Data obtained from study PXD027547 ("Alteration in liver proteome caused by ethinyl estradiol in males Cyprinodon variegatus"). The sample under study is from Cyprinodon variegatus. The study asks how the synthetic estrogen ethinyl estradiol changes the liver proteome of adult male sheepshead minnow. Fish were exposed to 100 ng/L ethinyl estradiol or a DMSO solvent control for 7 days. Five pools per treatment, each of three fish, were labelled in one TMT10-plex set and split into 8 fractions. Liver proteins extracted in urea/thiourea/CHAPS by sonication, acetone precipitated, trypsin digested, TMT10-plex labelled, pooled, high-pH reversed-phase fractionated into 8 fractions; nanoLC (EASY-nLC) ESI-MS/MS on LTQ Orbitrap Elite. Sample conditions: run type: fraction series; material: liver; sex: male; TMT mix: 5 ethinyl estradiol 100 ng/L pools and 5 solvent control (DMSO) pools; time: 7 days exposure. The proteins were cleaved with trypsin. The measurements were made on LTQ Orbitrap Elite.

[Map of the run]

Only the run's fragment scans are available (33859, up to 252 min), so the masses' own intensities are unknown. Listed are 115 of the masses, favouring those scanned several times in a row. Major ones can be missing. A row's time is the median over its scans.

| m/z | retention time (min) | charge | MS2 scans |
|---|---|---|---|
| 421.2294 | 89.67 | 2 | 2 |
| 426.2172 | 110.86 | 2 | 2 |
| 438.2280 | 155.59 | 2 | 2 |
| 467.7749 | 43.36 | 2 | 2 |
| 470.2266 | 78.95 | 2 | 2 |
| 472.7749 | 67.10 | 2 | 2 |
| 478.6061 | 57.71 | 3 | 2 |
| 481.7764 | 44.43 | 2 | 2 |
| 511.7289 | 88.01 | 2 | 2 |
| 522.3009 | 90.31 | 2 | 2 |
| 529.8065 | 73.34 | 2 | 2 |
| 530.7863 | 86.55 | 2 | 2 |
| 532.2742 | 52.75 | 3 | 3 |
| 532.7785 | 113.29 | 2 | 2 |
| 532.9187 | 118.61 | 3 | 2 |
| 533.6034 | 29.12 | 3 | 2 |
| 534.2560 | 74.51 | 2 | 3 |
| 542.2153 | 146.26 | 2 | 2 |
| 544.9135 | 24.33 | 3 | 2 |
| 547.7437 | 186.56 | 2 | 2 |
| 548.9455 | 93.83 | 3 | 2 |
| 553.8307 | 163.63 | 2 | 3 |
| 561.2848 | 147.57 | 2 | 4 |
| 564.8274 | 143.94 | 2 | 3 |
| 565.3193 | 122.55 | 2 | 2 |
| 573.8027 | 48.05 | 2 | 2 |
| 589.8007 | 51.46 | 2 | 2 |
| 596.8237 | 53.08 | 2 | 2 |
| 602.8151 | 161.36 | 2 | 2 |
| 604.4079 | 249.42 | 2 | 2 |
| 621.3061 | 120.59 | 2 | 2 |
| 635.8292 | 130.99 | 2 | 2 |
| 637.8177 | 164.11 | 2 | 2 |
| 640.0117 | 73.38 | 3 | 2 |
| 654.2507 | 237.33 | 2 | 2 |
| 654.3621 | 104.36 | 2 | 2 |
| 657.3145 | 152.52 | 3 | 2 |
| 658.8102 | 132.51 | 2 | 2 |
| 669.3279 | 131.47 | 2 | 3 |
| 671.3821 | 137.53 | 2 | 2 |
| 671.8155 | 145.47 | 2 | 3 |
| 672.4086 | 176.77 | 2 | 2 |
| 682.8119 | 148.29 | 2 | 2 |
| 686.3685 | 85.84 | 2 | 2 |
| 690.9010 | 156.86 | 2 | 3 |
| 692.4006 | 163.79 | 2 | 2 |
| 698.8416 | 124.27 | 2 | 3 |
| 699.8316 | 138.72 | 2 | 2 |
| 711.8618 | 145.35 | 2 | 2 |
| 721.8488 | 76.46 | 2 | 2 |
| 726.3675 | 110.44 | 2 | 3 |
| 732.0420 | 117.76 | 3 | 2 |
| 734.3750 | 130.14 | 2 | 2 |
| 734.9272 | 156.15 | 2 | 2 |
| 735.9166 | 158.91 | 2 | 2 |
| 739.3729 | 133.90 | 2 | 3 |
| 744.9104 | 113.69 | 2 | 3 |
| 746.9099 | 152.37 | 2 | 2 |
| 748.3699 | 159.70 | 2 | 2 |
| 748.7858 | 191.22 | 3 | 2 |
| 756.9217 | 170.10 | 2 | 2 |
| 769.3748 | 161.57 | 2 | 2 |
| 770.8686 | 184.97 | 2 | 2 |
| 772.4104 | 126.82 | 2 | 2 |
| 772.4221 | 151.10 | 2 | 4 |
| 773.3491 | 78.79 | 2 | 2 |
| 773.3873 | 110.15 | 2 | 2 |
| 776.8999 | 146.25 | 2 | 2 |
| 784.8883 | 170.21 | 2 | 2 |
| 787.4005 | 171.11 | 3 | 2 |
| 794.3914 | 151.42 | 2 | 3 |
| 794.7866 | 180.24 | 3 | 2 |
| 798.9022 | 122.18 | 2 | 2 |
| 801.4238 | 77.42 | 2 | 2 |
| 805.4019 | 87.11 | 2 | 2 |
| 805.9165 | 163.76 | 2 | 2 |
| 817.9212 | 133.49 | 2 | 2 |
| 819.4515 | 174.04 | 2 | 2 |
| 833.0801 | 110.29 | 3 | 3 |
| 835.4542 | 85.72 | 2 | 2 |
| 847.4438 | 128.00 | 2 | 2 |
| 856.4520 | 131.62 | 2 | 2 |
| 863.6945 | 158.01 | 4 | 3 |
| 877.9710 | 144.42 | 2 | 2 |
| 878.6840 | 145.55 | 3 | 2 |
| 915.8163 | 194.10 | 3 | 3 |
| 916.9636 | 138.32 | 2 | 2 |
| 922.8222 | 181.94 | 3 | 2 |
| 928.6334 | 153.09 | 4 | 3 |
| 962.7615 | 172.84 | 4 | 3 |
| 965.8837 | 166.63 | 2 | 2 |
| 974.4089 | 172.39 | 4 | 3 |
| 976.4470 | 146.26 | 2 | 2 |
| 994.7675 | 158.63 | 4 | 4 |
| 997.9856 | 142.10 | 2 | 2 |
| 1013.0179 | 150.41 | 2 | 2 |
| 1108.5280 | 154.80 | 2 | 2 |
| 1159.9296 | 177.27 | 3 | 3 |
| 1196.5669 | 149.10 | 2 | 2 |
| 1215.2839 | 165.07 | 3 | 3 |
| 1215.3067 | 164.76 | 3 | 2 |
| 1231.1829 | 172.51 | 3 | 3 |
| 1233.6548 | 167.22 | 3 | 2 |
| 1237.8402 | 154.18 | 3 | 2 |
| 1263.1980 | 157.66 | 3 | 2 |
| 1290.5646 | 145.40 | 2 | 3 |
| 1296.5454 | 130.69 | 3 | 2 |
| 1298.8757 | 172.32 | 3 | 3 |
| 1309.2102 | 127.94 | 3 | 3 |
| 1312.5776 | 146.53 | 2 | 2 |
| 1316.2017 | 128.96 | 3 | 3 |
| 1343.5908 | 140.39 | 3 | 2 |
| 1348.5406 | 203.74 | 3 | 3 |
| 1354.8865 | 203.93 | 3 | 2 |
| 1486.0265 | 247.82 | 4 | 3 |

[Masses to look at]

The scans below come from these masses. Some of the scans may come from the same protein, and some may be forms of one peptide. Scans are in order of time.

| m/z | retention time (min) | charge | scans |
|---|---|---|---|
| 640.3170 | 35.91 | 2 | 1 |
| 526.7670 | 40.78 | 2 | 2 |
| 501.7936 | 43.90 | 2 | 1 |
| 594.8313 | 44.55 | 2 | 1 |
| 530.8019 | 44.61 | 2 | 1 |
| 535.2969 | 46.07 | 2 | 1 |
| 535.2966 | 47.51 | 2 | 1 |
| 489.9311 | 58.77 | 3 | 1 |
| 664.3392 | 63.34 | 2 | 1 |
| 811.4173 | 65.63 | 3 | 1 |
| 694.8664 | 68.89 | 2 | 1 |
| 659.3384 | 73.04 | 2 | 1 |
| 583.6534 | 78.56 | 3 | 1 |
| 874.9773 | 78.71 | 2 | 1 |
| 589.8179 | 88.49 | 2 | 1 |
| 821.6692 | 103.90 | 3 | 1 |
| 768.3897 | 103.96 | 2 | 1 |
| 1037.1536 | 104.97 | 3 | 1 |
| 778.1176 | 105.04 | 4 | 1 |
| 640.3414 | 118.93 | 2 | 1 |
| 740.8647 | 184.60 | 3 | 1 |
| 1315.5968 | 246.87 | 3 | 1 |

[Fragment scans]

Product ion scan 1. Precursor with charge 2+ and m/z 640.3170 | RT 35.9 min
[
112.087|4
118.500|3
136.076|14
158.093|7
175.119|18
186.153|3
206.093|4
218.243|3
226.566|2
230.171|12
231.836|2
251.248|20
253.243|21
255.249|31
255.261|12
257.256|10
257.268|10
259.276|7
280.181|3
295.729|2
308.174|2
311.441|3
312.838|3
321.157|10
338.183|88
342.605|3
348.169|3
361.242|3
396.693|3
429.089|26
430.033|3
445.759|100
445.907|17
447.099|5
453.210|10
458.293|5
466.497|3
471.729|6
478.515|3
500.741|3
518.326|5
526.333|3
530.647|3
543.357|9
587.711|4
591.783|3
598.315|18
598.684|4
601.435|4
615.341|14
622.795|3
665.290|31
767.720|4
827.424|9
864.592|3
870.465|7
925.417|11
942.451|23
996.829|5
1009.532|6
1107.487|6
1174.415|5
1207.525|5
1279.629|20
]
Proposed peptides:
#1 [TMT6plex]-NRDPDDYR, probability 55%
Annotation: 112.087 imm R-NH3; 136.076 imm Y; 158.093 y(1)-NH3; 175.119 y(1); 230.171 cleaved tag; 321.157 y(2)-NH3; 338.183 y(2); 453.210 y(3); 471.729 b(6) 2+; 598.315 b(3)-NH3; 615.341 b(3); 665.290 y(5); 827.424 b(5); 925.417 b(6)-NH3; 942.451 b(6); 1279.629 p

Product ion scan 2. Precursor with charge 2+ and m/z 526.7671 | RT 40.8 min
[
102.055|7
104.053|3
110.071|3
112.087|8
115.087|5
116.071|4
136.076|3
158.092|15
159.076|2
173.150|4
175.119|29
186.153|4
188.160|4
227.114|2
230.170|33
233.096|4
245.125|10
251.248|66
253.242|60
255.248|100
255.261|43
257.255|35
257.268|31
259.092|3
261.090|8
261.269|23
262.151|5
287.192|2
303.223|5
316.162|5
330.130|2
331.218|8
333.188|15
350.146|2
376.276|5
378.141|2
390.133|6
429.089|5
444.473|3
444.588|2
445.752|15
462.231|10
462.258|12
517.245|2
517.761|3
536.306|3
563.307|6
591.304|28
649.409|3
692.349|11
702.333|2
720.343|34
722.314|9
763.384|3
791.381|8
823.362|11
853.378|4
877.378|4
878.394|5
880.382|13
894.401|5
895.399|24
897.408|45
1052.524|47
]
Proposed peptides:
#1 [TMT6plex]-TMEEASR, probability 99%
Annotation: 102.055 imm E; 104.053 imm M; 112.087 imm R-NH3; 158.092 y(1)-NH3; 175.119 y(1); 230.170 cleaved tag; 245.125 y(2)-NH3; 262.151 y(2); 303.223 a(1); 316.162 y(3)-NH3; 330.130 EEA internal; 331.218 b(1); 333.188 y(3); 390.133 MEE internal; 462.231 y(4); 462.258 b(2); 517.761 p-H2O 2+; 563.307 a(3); 591.304 b(3); 692.349 a(4); 702.333 b(4)-H2O; 720.343 b(4); 722.314 y(6); 763.384 a(5); 791.381 b(5); 1052.524 p

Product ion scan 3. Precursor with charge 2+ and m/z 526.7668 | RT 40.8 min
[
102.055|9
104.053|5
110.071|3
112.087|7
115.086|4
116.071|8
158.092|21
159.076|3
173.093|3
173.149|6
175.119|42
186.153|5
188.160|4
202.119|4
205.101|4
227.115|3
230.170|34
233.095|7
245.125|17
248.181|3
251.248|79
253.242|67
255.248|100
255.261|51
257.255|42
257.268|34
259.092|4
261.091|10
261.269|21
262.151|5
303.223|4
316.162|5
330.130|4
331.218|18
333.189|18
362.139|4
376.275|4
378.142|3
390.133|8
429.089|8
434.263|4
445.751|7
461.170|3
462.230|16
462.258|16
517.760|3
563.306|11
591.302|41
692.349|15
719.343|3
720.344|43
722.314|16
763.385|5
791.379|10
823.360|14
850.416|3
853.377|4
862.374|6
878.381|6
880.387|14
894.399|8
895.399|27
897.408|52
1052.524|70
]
The same precursor as scan 2 and at about the same time. Recurring here: scan 2's b(3), b(4), b(5), y(1), y(2), y(3), y(4) and y(6).
Proposed peptides:
#1 [TMT6plex]-TMEEASR, probability 99%
Annotation: 102.055 imm E; 104.053 imm M; 112.087 imm R-NH3; 158.092 y(1)-NH3; 175.119 y(1); 230.170 cleaved tag; 245.125 y(2)-NH3; 262.151 y(2); 303.223 a(1); 316.162 y(3)-NH3; 330.130 EEA internal; 331.218 b(1); 333.189 y(3); 390.133 MEE internal; 434.263 a(2); 461.170 MEEA internal; 462.230 y(4); 462.258 b(2); 517.760 p-H2O 2+; 563.306 a(3); 591.302 b(3); 692.349 a(4); 720.344 b(4); 722.314 y(6); 763.385 a(5); 791.379 b(5); 1052.524 p

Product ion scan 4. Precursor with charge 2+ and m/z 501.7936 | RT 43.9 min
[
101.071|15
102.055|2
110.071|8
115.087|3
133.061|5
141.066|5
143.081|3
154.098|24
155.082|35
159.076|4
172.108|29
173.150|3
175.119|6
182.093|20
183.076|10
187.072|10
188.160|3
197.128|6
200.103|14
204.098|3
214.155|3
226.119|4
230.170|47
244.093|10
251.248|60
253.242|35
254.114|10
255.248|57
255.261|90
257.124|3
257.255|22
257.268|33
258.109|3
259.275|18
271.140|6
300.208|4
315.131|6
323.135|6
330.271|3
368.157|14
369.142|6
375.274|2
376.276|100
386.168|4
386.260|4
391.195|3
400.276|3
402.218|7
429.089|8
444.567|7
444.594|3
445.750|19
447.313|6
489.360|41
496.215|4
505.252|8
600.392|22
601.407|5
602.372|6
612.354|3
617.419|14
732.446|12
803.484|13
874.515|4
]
Proposed peptides:
#1 QAADQIK[TMT6plex], probability 99%
Annotation: 101.071 a(1); 172.108 a(2); 182.093 b(2)-H2O; 183.076 b(2)-NH3; 200.103 b(2); 230.170 cleaved tag; 254.114 b(3)-NH3; 258.109 AAD internal; 271.140 b(3); 315.131 ADQ internal; 368.157 b(4)-H2O; 369.142 b(4)-NH3; 376.276 y(1); 386.168 b(4); 489.360 y(2); 496.215 b(5)-H2O; 600.392 y(3)-NH3; 617.419 y(3); 732.446 y(4); 803.484 y(5); 874.515 y(6)

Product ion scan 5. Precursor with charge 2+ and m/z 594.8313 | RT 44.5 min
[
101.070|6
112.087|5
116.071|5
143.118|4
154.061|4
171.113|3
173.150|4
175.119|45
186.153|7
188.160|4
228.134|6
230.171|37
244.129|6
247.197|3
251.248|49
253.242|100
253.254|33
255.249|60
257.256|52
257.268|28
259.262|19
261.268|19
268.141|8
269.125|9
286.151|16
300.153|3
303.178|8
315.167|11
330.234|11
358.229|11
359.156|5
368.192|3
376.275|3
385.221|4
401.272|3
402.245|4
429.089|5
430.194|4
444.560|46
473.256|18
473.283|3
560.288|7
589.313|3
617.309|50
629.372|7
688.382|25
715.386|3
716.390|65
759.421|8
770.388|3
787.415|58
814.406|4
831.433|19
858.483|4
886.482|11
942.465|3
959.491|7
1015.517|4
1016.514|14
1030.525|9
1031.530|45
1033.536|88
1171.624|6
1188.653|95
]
Proposed peptides:
#1 [TMT6plex]-QDSGVAVQR, probability 99%
Annotation: 101.070 imm Q; 112.087 imm R-NH3; 175.119 y(1); 228.134 GVA internal; 230.171 cleaved tag; 244.129 SGV internal; 286.151 y(2)-NH3; 303.178 y(2); 315.167 SGVA internal; 330.234 a(1); 358.229 b(1); 359.156 DSGV internal; 385.221 y(3)-NH3; 402.245 y(3); 473.256 b(2); 473.283 y(4); 560.288 b(3); 589.313 a(4); 617.309 b(4); 629.372 y(6); 759.421 a(6); 770.388 b(6)-NH3; 787.415 b(6); 814.406 y(8)-NH3; 831.433 y(8); 858.483 a(7); 886.482 b(7); 1188.653 p

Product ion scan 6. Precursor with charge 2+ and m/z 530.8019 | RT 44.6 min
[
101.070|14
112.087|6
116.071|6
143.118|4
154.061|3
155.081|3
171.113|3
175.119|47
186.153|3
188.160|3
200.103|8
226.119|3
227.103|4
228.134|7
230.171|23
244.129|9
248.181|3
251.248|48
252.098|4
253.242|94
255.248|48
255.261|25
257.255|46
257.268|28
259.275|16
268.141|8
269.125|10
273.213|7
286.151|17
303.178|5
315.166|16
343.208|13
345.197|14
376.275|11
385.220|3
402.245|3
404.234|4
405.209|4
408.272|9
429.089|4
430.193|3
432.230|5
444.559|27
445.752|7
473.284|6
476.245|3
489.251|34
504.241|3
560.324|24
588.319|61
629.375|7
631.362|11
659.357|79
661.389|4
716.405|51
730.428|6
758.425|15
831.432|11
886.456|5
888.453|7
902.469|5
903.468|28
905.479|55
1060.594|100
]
Compared with scan 5, the neutral mass is about 128.06 Da lighter. The peaks in common include that scan's y(1), y(2), y(3), y(4) and y(6). Moved by the same mass: that scan's b(2) to 345.197 (b(1) here), b(3) to 432.230 (b(2) here), b(4) to 489.251 (b(3) here), b(6) to 659.357 (b(5) here), b(7) to 758.425 (b(6) here).
Proposed peptides:
#1 [TMT6plex]-DSGVAVQR, probability 99%
Annotation: 101.070 imm Q; 112.087 imm R-NH3; 175.119 y(1); 226.119 SGV-H2O internal; 228.134 GVA internal; 230.171 cleaved tag; 244.129 SGV internal; 286.151 y(2)-NH3; 303.178 y(2); 315.166 SGVA internal; 345.197 b(1); 385.220 y(3)-NH3; 402.245 y(3); 404.234 a(2); 432.230 b(2); 473.284 y(4); 489.251 b(3); 560.324 a(4); 588.319 b(4); 629.375 y(6); 631.362 a(5); 659.357 b(5); 716.405 y(7); 730.428 a(6); 758.425 b(6); 1060.594 p

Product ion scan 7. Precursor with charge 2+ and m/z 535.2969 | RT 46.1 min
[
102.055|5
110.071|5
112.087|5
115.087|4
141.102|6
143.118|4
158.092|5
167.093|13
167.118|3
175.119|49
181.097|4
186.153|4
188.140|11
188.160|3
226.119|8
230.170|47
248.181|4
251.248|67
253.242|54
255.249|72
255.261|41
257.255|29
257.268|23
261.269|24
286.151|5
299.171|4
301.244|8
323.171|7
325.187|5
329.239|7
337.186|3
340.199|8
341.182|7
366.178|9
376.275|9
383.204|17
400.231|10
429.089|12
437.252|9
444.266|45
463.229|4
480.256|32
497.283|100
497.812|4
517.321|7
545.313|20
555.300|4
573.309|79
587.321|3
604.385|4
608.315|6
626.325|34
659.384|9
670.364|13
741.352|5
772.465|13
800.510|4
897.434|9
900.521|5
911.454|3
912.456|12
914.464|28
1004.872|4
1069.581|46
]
Proposed peptides:
#1 [TMT6plex]-VDEPPQR, probability 99%
Annotation: 102.055 imm E; 112.087 imm R-NH3; 158.092 y(1)-NH3; 175.119 y(1); 230.170 cleaved tag; 286.151 y(2)-NH3; 301.244 a(1); 323.171 PPQ internal; 329.239 b(1); 383.204 y(3)-NH3; 400.231 y(3); 444.266 b(2); 480.256 y(4)-NH3; 497.283 y(4); 545.313 a(3); 555.300 b(3)-H2O; 573.309 b(3); 608.315 y(5)-H2O; 626.325 y(5); 670.364 b(4); 741.352 y(6); 1069.581 p

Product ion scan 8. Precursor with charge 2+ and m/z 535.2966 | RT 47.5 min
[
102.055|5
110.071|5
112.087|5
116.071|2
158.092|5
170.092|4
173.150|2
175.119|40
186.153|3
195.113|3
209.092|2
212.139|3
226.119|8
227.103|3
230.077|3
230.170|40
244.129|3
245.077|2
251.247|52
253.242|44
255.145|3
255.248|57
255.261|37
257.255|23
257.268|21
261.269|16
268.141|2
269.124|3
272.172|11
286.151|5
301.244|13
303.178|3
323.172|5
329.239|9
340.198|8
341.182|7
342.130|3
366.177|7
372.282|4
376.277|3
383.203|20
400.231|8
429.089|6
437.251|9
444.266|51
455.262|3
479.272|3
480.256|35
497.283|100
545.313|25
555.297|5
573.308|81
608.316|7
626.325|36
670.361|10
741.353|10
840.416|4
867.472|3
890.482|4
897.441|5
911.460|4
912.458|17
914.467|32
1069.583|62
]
Same precursor as scan 7. Shared peaks include scan 7's b(2), b(3), b(4), y(1), y(3), y(4), y(5) and y(6).
Proposed peptides:
#1 [TMT6plex]-VDEPPQR, probability 99%
Annotation: 102.055 imm E; 112.087 imm R-NH3; 158.092 y(1)-NH3; 175.119 y(1); 195.113 PP internal; 209.092 EP-H2O internal; 226.119 PQ internal; 227.103 EP internal; 230.170 cleaved tag; 245.077 DE internal; 286.151 y(2)-NH3; 301.244 a(1); 303.178 y(2); 323.172 PPQ internal; 329.239 b(1); 342.130 DEP internal; 383.203 y(3)-NH3; 400.231 y(3); 444.266 b(2); 479.272 y(4)-H2O; 480.256 y(4)-NH3; 497.283 y(4); 545.313 a(3); 555.297 b(3)-H2O; 573.308 b(3); 608.316 y(5)-H2O; 626.325 y(5); 670.361 b(4); 741.353 y(6); 1069.583 p

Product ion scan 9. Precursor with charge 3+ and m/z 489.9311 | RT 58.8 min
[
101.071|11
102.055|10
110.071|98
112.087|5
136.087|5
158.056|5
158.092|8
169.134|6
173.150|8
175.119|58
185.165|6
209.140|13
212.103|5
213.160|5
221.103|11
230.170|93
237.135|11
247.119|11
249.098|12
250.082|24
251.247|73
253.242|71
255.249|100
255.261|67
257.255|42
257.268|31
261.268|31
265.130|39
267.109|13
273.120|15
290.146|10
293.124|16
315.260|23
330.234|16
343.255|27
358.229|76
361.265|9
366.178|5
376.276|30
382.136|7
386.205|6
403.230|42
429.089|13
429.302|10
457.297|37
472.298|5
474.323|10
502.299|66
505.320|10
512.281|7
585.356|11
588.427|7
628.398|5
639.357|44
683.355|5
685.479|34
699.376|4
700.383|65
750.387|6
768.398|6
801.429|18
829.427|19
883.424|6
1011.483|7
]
Proposed peptides:
#1 [TMT6plex]-QVQDEHVLDR, probability 99%
Annotation: 101.071 imm Q; 102.055 imm E; 110.071 imm H; 112.087 imm R-NH3; 158.092 y(1)-NH3; 175.119 y(1); 230.170 cleaved tag; 273.120 y(2)-NH3; 290.146 y(2); 330.234 a(1); 358.229 b(1); 366.178 EHV internal; 382.136 DEH internal; 386.205 y(3)-NH3; 403.230 y(3); 429.302 a(2); 457.297 b(2); 502.299 y(4); 585.356 b(3); 639.357 y(5); 683.355 b(4)-NH3; 700.383 b(4); 750.387 y(6)-H2O; 768.398 y(6); 801.429 a(5); 829.427 b(5); 883.424 y(7); 1011.483 y(8)

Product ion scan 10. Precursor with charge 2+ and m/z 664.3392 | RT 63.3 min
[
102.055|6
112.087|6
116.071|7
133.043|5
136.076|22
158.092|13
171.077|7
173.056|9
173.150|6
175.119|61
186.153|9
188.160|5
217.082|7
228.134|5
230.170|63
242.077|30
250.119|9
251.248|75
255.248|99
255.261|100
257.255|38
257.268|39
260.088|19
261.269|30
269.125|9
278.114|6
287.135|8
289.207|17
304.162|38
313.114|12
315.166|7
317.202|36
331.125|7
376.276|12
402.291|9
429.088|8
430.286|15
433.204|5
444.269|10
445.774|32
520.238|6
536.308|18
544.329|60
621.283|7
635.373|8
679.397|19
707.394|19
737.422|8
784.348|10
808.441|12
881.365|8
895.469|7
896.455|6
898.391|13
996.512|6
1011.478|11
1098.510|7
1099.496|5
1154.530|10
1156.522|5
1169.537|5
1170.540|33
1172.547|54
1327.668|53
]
Proposed peptides:
#1 [TMT6plex]-SINYTSEER, probability 99%
Annotation: 102.055 imm E; 112.087 imm R-NH3; 136.076 imm Y; 158.092 y(1)-NH3; 175.119 y(1); 230.170 cleaved tag; 287.135 y(2)-NH3; 289.207 a(1); 304.162 y(2); 317.202 b(1); 402.291 a(2); 430.286 b(2); 433.204 y(3); 520.238 y(4); 544.329 b(3); 621.283 y(5); 679.397 a(4); 707.394 b(4); 784.348 y(6); 808.441 b(5); 881.365 y(7)-NH3; 895.469 b(6); 898.391 y(7); 1011.478 y(8); 1327.668 p

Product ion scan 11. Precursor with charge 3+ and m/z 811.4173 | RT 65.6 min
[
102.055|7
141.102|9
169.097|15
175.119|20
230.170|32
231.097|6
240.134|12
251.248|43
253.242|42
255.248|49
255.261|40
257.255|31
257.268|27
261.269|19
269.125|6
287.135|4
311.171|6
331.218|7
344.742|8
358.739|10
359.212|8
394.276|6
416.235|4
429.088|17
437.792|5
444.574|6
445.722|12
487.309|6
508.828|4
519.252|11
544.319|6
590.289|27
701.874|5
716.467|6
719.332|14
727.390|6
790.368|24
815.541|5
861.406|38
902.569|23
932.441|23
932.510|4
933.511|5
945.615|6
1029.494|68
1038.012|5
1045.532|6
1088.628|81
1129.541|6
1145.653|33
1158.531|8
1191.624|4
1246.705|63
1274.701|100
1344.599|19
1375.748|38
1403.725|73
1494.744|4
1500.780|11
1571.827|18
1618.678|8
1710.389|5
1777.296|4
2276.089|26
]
Proposed peptides:
#1 [TMT6plex]-EK[TMT6plex]VSADGEEPAAAEAGGTER, probability 99%
Annotation: 102.055 imm E; 141.102 PA-CO internal; 169.097 PA internal; 175.119 y(1); 230.170 cleaved tag; 231.097 TE internal; 240.134 PAA internal; 287.135 y(2)-NH3; 311.171 PAAA internal; 331.218 a(1); 358.739 b(2) 2+; 359.212 b(1); 487.309 b(5) 2+; 519.252 y(5); 590.289 y(6); 716.467 b(2); 719.332 y(7); 790.368 y(8); 815.541 b(3); 861.406 y(9); 902.569 b(4); 932.441 y(10); 1029.494 y(11); 1088.628 b(6); 1145.653 b(7); 1158.531 y(12); 1246.705 a(8); 1274.701 b(8); 1344.599 y(14); 1375.748 a(9); 1403.725 b(9); 1500.780 b(10); 1571.827 b(11)

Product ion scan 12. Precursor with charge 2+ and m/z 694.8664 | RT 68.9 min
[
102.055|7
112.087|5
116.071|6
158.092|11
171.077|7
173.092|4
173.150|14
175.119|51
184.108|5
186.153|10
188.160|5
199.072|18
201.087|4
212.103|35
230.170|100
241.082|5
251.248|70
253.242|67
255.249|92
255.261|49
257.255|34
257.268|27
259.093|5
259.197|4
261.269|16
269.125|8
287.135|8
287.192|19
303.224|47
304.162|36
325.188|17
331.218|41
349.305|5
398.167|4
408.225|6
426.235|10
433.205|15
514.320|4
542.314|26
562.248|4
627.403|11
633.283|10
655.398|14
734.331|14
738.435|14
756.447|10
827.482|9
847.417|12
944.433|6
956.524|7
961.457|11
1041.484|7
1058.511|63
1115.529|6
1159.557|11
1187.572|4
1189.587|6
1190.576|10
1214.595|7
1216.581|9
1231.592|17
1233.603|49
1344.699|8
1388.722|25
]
Proposed peptides:
#1 [TMT6plex]-TPNLTAEEER, probability 99%
Annotation: 102.055 imm E; 112.087 imm R-NH3; 158.092 y(1)-NH3; 175.119 y(1); 230.170 cleaved tag; 287.135 y(2)-NH3; 303.224 a(1); 304.162 y(2); 325.188 PNL internal; 331.218 b(1); 426.235 PNLT internal; 433.205 y(3); 514.320 a(3); 542.314 b(3); 562.248 y(4); 627.403 a(4); 633.283 y(5); 655.398 b(4); 734.331 y(6); 738.435 b(5)-H2O; 756.447 b(5); 827.482 b(6); 847.417 y(7); 944.433 y(8)-NH3; 956.524 b(7); 961.457 y(8); 1041.484 y(9)-NH3; 1058.511 y(9); 1388.722 p

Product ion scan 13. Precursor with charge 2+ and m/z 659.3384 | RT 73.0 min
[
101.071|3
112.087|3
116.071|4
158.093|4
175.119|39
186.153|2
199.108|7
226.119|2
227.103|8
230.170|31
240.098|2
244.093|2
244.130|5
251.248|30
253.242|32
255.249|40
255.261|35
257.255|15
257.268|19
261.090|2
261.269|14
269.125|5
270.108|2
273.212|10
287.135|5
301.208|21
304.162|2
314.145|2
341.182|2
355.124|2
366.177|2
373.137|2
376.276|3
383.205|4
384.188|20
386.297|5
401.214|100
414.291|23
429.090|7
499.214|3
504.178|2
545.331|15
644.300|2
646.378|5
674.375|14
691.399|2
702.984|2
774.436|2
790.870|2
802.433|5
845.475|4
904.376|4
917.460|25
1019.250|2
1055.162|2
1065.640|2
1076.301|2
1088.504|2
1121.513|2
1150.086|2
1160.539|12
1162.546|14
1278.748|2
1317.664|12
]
Proposed peptides:
#1 [TMT6plex]-ALMEQDPER, probability 99%
Annotation: 101.071 imm Q; 112.087 imm R-NH3; 158.093 y(1)-NH3; 175.119 y(1); 199.108 PE-CO internal; 227.103 PE internal; 230.170 cleaved tag; 244.093 QD internal; 261.090 ME internal; 273.212 a(1); 287.135 y(2)-NH3; 301.208 b(1); 304.162 y(2); 355.124 EQD-H2O internal; 373.137 EQD internal; 383.205 y(3)-H2O; 384.188 y(3)-NH3; 386.297 a(2); 401.214 y(3); 414.291 b(2); 499.214 y(4)-NH3; 504.178 MEQD internal; 545.331 b(3); 644.300 y(5); 646.378 a(4); 674.375 b(4); 774.436 a(5); 802.433 b(5); 904.376 y(7); 917.460 b(6); 1317.664 p

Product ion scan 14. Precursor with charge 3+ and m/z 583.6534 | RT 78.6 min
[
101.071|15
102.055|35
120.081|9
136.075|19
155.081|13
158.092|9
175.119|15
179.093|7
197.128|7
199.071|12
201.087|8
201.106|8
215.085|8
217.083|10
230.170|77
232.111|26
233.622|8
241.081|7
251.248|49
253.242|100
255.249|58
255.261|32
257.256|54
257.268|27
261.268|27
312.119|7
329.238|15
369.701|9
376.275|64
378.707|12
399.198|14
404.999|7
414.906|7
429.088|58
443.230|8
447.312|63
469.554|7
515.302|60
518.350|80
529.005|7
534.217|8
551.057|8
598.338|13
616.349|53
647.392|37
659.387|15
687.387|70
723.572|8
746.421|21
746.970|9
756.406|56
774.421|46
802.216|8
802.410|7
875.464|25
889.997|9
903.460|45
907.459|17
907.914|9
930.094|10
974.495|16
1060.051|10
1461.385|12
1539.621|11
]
Proposed peptides:
#1 [TMT6plex]-VADTASEAQEAAK[TMT6plex], probability 99%
Annotation: 101.071 imm Q; 102.055 imm E; 230.170 cleaved tag; 329.238 b(1); 376.275 y(1); 447.312 y(2); 515.302 b(3); 518.350 y(3); 598.338 b(4)-H2O; 616.349 b(4); 647.392 y(4); 687.387 b(5); 746.421 a(6); 756.406 b(6)-H2O; 774.421 b(6); 875.464 a(7); 903.460 b(7); 974.495 b(8)

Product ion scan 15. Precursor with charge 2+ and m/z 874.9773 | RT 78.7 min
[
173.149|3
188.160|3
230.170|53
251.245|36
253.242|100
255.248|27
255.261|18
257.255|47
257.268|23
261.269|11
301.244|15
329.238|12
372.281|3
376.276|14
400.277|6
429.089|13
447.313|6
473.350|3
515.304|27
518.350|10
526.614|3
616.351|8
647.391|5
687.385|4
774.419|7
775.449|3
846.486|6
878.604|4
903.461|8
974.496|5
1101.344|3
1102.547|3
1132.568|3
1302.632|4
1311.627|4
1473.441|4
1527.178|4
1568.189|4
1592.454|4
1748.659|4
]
Same neutral mass as scan 14, in a different charge state and at about the same time. Recurring here: scan 14's b(5), b(6), b(7), b(8), y(1), y(2), y(3) and y(4).
Proposed peptides:
#1 [TMT6plex]-VADTASEAQEAAK[TMT6plex], probability 99%
Annotation: 230.170 cleaved tag; 301.244 a(1); 329.238 b(1); 372.281 a(2); 376.276 y(1); 400.277 b(2); 447.313 y(2); 515.304 b(3); 518.350 y(3); 616.351 b(4); 647.391 y(4); 687.385 b(5); 774.419 b(6); 775.449 y(5); 846.486 y(6); 903.461 b(7); 974.496 b(8); 1102.547 b(9); 1302.632 b(11)

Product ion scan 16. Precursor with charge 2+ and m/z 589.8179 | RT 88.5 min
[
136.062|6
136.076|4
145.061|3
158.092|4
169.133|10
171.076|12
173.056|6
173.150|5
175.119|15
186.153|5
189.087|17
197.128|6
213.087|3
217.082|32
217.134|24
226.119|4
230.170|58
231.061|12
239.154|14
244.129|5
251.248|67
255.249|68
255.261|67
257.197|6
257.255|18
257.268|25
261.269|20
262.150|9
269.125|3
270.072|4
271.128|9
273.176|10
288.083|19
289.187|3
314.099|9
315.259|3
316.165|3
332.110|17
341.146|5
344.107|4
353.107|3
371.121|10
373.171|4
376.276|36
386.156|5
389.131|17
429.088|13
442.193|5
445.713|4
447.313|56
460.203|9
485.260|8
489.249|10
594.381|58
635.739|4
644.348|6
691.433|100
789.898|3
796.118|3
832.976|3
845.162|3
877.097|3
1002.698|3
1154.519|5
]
Proposed peptides:
#1 TDDGVPFAK[TMT6plex], probability 99%
Annotation: 189.087 a(2); 217.082 b(2); 230.170 cleaved tag; 288.083 DDG internal; 314.099 b(3)-H2O; 316.165 PFA internal; 332.110 b(3); 371.121 b(4)-H2O; 376.276 y(1); 389.131 b(4); 447.313 y(2); 594.381 y(3); 691.433 y(4)

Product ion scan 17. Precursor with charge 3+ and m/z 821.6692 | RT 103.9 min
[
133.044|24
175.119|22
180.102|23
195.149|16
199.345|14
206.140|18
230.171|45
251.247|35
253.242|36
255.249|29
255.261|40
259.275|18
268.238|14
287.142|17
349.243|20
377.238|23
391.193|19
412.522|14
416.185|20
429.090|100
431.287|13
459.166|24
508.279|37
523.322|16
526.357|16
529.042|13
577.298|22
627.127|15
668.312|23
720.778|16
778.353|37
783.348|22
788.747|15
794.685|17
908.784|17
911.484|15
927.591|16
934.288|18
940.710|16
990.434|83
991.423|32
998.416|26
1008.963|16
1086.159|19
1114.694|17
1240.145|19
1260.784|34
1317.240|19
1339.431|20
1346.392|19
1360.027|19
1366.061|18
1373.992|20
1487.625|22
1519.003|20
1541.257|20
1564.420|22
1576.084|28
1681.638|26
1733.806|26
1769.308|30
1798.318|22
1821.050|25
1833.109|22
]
Proposed peptides:
#1 [TMT6plex]-FMC[Carbamidomethyl]NTDC[Carbamidomethyl]EADPDNC[Carbamidomethyl]ISER, probability 99%
Annotation: 133.044 imm C(cam); 175.119 y(1); 230.171 cleaved tag; 349.243 a(1); 377.238 b(1); 391.193 y(3); 508.279 b(2); 668.312 b(3); 778.353 y(6); 990.434 y(8); 998.416 b(6); 1681.638 y(14)

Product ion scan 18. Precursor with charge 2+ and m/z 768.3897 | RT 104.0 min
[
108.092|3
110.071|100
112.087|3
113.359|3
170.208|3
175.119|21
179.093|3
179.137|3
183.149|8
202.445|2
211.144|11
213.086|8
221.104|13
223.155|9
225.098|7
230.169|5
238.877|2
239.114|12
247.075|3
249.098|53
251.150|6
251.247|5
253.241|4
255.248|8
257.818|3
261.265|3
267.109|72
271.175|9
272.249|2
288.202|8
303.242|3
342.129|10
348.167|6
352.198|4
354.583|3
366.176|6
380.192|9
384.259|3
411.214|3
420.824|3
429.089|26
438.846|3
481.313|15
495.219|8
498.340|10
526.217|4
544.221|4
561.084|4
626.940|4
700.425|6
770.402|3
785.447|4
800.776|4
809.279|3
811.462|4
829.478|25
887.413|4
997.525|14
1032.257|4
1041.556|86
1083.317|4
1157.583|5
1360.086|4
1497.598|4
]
Proposed peptides:
#1 [Acetyl]-SHLDPDETTPLLR, probability 99%
Annotation: 110.071 imm H; 112.087 imm R-NH3; 175.119 y(1); 183.149 PL-CO internal; 211.144 PL internal; 213.086 DP internal; 223.155 HL-CO internal; 239.114 a(2); 249.098 b(2)-H2O; 251.150 HL internal; 267.109 b(2); 271.175 y(2)-NH3; 288.202 y(2); 342.129 PDE internal; 352.198 a(3); 366.176 HLD internal; 380.192 b(3); 384.259 y(3)-NH3; 481.313 y(4)-NH3; 495.219 b(4); 498.340 y(4); 544.221 PDETT internal; 811.462 y(7)-H2O; 829.478 y(7); 1041.556 y(9)

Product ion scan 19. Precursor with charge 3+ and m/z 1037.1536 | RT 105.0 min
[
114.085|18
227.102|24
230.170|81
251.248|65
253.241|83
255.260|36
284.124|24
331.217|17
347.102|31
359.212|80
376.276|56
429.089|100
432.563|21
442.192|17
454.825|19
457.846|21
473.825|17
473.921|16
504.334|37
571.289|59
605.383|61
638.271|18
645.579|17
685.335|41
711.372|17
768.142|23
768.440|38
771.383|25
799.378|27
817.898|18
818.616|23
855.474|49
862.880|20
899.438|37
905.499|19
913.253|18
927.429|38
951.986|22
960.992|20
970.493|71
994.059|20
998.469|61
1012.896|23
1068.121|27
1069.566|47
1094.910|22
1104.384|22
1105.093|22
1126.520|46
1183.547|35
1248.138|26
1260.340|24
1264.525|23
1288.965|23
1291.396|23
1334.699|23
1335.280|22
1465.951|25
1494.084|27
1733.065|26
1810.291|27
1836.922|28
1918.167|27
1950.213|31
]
Proposed peptides:
#1 [TMT6plex]-EPDNNQAQGPEGEDC[Carbamidomethyl]AVVDSYTQK[TMT6plex], probability 99%
Annotation: 230.170 cleaved tag; 284.124 GPE internal; 331.217 a(1); 347.102 DC[Carbamidomethyl]A internal; 359.212 b(1); 376.276 y(1); 504.334 y(2); 571.289 b(3); 605.383 y(3); 685.335 b(4); 768.440 y(4); 771.383 a(5); 799.378 b(5); 855.474 y(5); 899.438 a(6); 927.429 b(6); 970.493 y(6); 998.469 b(7); 1069.566 y(7); 1126.520 b(8); 1183.547 b(9)

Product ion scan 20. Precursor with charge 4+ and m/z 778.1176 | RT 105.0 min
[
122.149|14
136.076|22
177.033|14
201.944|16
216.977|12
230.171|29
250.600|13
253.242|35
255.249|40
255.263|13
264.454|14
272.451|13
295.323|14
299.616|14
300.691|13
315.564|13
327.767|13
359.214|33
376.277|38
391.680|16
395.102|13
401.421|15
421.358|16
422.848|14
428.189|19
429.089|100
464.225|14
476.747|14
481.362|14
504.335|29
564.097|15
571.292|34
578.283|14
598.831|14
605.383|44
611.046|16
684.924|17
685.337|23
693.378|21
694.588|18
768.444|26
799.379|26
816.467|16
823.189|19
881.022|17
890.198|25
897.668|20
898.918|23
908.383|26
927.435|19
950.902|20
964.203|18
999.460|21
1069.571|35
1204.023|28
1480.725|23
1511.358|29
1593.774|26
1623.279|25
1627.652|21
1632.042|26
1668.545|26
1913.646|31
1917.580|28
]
Same neutral mass as scan 19, at another charge and at about the same time. The peaks in common include scan 19's b(4), b(5), b(6), y(1), y(2), y(3), y(4) and y(7).
Proposed peptides:
#1 [TMT6plex]-EPDNNQAQGPEGEDC[Carbamidomethyl]AVVDSYTQK[TMT6plex], probability 90%
Annotation: 136.076 imm Y; 230.171 cleaved tag; 359.214 b(1); 376.277 y(1); 428.189 NNQA internal; 476.747 y(6)-H2O 2+; 504.335 y(2); 571.292 b(3); 605.383 y(3); 685.337 b(4); 768.444 y(4); 799.379 b(5); 927.435 b(6); 1069.571 y(7)

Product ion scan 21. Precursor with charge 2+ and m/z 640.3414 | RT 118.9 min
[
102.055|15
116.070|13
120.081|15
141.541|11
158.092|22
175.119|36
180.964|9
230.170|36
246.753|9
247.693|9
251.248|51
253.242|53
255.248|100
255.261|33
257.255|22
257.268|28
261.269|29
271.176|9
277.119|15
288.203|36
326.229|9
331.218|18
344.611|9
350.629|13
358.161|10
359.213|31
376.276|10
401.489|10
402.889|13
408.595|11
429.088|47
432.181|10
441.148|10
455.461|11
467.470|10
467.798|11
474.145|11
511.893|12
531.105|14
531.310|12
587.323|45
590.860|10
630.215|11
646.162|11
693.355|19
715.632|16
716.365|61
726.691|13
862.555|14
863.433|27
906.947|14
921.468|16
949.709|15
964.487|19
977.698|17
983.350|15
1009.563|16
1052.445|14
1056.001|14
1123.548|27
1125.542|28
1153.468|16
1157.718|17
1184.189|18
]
Proposed peptides:
#1 [TMT6plex]-ELDEFELR, probability 80%
Annotation: 102.055 imm E; 120.081 imm F; 158.092 y(1)-NH3; 175.119 y(1); 230.170 cleaved tag; 271.176 y(2)-NH3; 288.203 y(2); 331.218 a(1); 358.161 LDE internal; 359.213 b(1); 587.323 b(3); 693.355 y(5); 716.365 b(4); 863.433 b(5); 921.468 y(7)

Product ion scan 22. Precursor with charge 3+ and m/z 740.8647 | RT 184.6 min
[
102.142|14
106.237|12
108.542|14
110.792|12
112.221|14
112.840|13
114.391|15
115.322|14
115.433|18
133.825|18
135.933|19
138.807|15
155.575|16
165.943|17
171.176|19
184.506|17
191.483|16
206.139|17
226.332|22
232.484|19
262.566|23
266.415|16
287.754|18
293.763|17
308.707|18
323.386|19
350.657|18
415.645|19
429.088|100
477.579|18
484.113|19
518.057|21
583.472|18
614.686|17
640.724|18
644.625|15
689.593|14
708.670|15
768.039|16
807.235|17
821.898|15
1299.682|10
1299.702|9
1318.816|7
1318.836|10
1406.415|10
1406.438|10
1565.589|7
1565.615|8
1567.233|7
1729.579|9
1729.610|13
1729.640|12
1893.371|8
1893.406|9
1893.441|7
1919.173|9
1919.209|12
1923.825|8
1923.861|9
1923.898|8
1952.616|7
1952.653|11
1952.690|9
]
Proposed peptides: no confident match

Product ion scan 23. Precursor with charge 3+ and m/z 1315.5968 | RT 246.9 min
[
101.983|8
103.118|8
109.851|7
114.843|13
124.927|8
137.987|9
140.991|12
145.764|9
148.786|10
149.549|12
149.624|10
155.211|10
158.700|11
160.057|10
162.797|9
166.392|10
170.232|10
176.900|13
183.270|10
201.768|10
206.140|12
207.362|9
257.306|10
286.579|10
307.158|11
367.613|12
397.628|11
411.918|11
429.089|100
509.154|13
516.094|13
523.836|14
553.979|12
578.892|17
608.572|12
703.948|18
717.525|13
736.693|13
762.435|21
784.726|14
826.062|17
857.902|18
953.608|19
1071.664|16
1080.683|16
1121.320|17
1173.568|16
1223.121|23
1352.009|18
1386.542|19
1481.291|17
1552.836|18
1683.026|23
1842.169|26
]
Proposed peptides: none found

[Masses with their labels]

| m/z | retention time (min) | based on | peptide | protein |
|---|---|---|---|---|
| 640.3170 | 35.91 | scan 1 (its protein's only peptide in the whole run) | [TMT6plex]-NRDPDDYR (uncertain) | Transmembrane protein 256 (A0A3Q2EAJ9), if the peptide is right (rests on one peptide) |
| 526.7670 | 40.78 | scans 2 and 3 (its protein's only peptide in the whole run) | [TMT6plex]-TMEEASR | Glycylpeptide N-tetradecanoyltransferase (A0A3Q2GIU9) (rests on one peptide) |
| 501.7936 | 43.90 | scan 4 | QAADQIK[TMT6plex] | SUCLG2 |
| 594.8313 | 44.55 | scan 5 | [TMT6plex]-QDSGVAVQR | SUCLG2 |
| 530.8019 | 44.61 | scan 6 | [TMT6plex]-DSGVAVQR | SUCLG2 |
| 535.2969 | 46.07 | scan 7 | [TMT6plex]-VDEPPQR | Electron transfer flavoprotein subunit beta (A0A3Q2DAM2) |
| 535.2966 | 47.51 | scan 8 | [TMT6plex]-VDEPPQR | Electron transfer flavoprotein subunit beta (A0A3Q2DAM2) |
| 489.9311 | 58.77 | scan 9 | [TMT6plex]-QVQDEHVLDR | Urocanate hydratase (A0A3Q2CGQ3) |
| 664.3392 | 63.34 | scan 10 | [TMT6plex]-SINYTSEER | Major facilitator superfamily domain containing 8 (A0A3Q2CDI7) |
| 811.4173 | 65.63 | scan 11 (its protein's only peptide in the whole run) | [TMT6plex]-EK[TMT6plex]VSADGEEPAAAEAGGTER | H/ACA ribonucleoprotein complex subunit 2 (A0A3Q2DRT6) (rests on one peptide) |
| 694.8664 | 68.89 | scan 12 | [TMT6plex]-TPNLTAEEER | Urocanate hydratase (A0A3Q2CGQ3) |
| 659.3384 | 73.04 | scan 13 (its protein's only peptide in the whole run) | [TMT6plex]-ALMEQDPER | COQ7 (rests on one peptide) |
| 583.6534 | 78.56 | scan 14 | [TMT6plex]-VADTASEAQEAAK[TMT6plex] | SUCLG2 |
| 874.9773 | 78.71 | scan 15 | [TMT6plex]-VADTASEAQEAAK[TMT6plex] | SUCLG2 |
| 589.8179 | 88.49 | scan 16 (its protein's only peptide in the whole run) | TDDGVPFAK[TMT6plex] | Fructose-bisphosphate aldolase (A0A3Q2CGC9) (rests on one peptide) |
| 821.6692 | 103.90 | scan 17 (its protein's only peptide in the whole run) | [TMT6plex]-FMC[Carbamidomethyl]NTDC[Carbamidomethyl]EADPDNC[Carbamidomethyl]ISER | Alpha-galactosidase (A0A3Q2CEZ1) (rests on one peptide) |
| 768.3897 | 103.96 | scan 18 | [Acetyl]-SHLDPDETTPLLR | Major facilitator superfamily domain containing 8 (A0A3Q2CDI7) |
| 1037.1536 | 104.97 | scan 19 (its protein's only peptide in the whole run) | [TMT6plex]-EPDNNQAQGPEGEDC[Carbamidomethyl]AVVDSYTQK[TMT6plex] | C-type lectin domain family 17, member A-like (A0A3Q2EJN7) (rests on one peptide) |
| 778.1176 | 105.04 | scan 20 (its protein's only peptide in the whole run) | [TMT6plex]-EPDNNQAQGPEGEDC[Carbamidomethyl]AVVDSYTQK[TMT6plex] | C-type lectin domain family 17, member A-like (A0A3Q2EJN7) (rests on one peptide) |
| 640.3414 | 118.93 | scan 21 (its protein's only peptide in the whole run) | [TMT6plex]-ELDEFELR (uncertain) | ATP-binding cassette sub-family F member 2 (A0A3Q2CS19), if the peptide is right (rests on one peptide) |
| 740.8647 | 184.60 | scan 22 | unlabelled | - |
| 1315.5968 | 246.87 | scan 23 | unlabelled | - |

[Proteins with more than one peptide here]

- Scans 4, 5, 6, 14 and 15: 4 peptides of Succinate--CoA ligase [GDP-forming] subunit beta, mitochondrial (SUCLG2, A0A3Q2C7K3). These scans cover residues 50-58, 61-73 and 220-226 of its 431 residues.
- Scans 9 and 12: 2 peptides of Urocanate hydratase (A0A3Q2CGQ3). These scans cover residues 33-42 and 662-671 of its 675 residues.
- Scans 10 and 18: 2 peptides of Major facilitator superfamily domain containing 8 (A0A3Q2CDI7). These scans cover residues 2-14 and 241-249 of its 507 residues.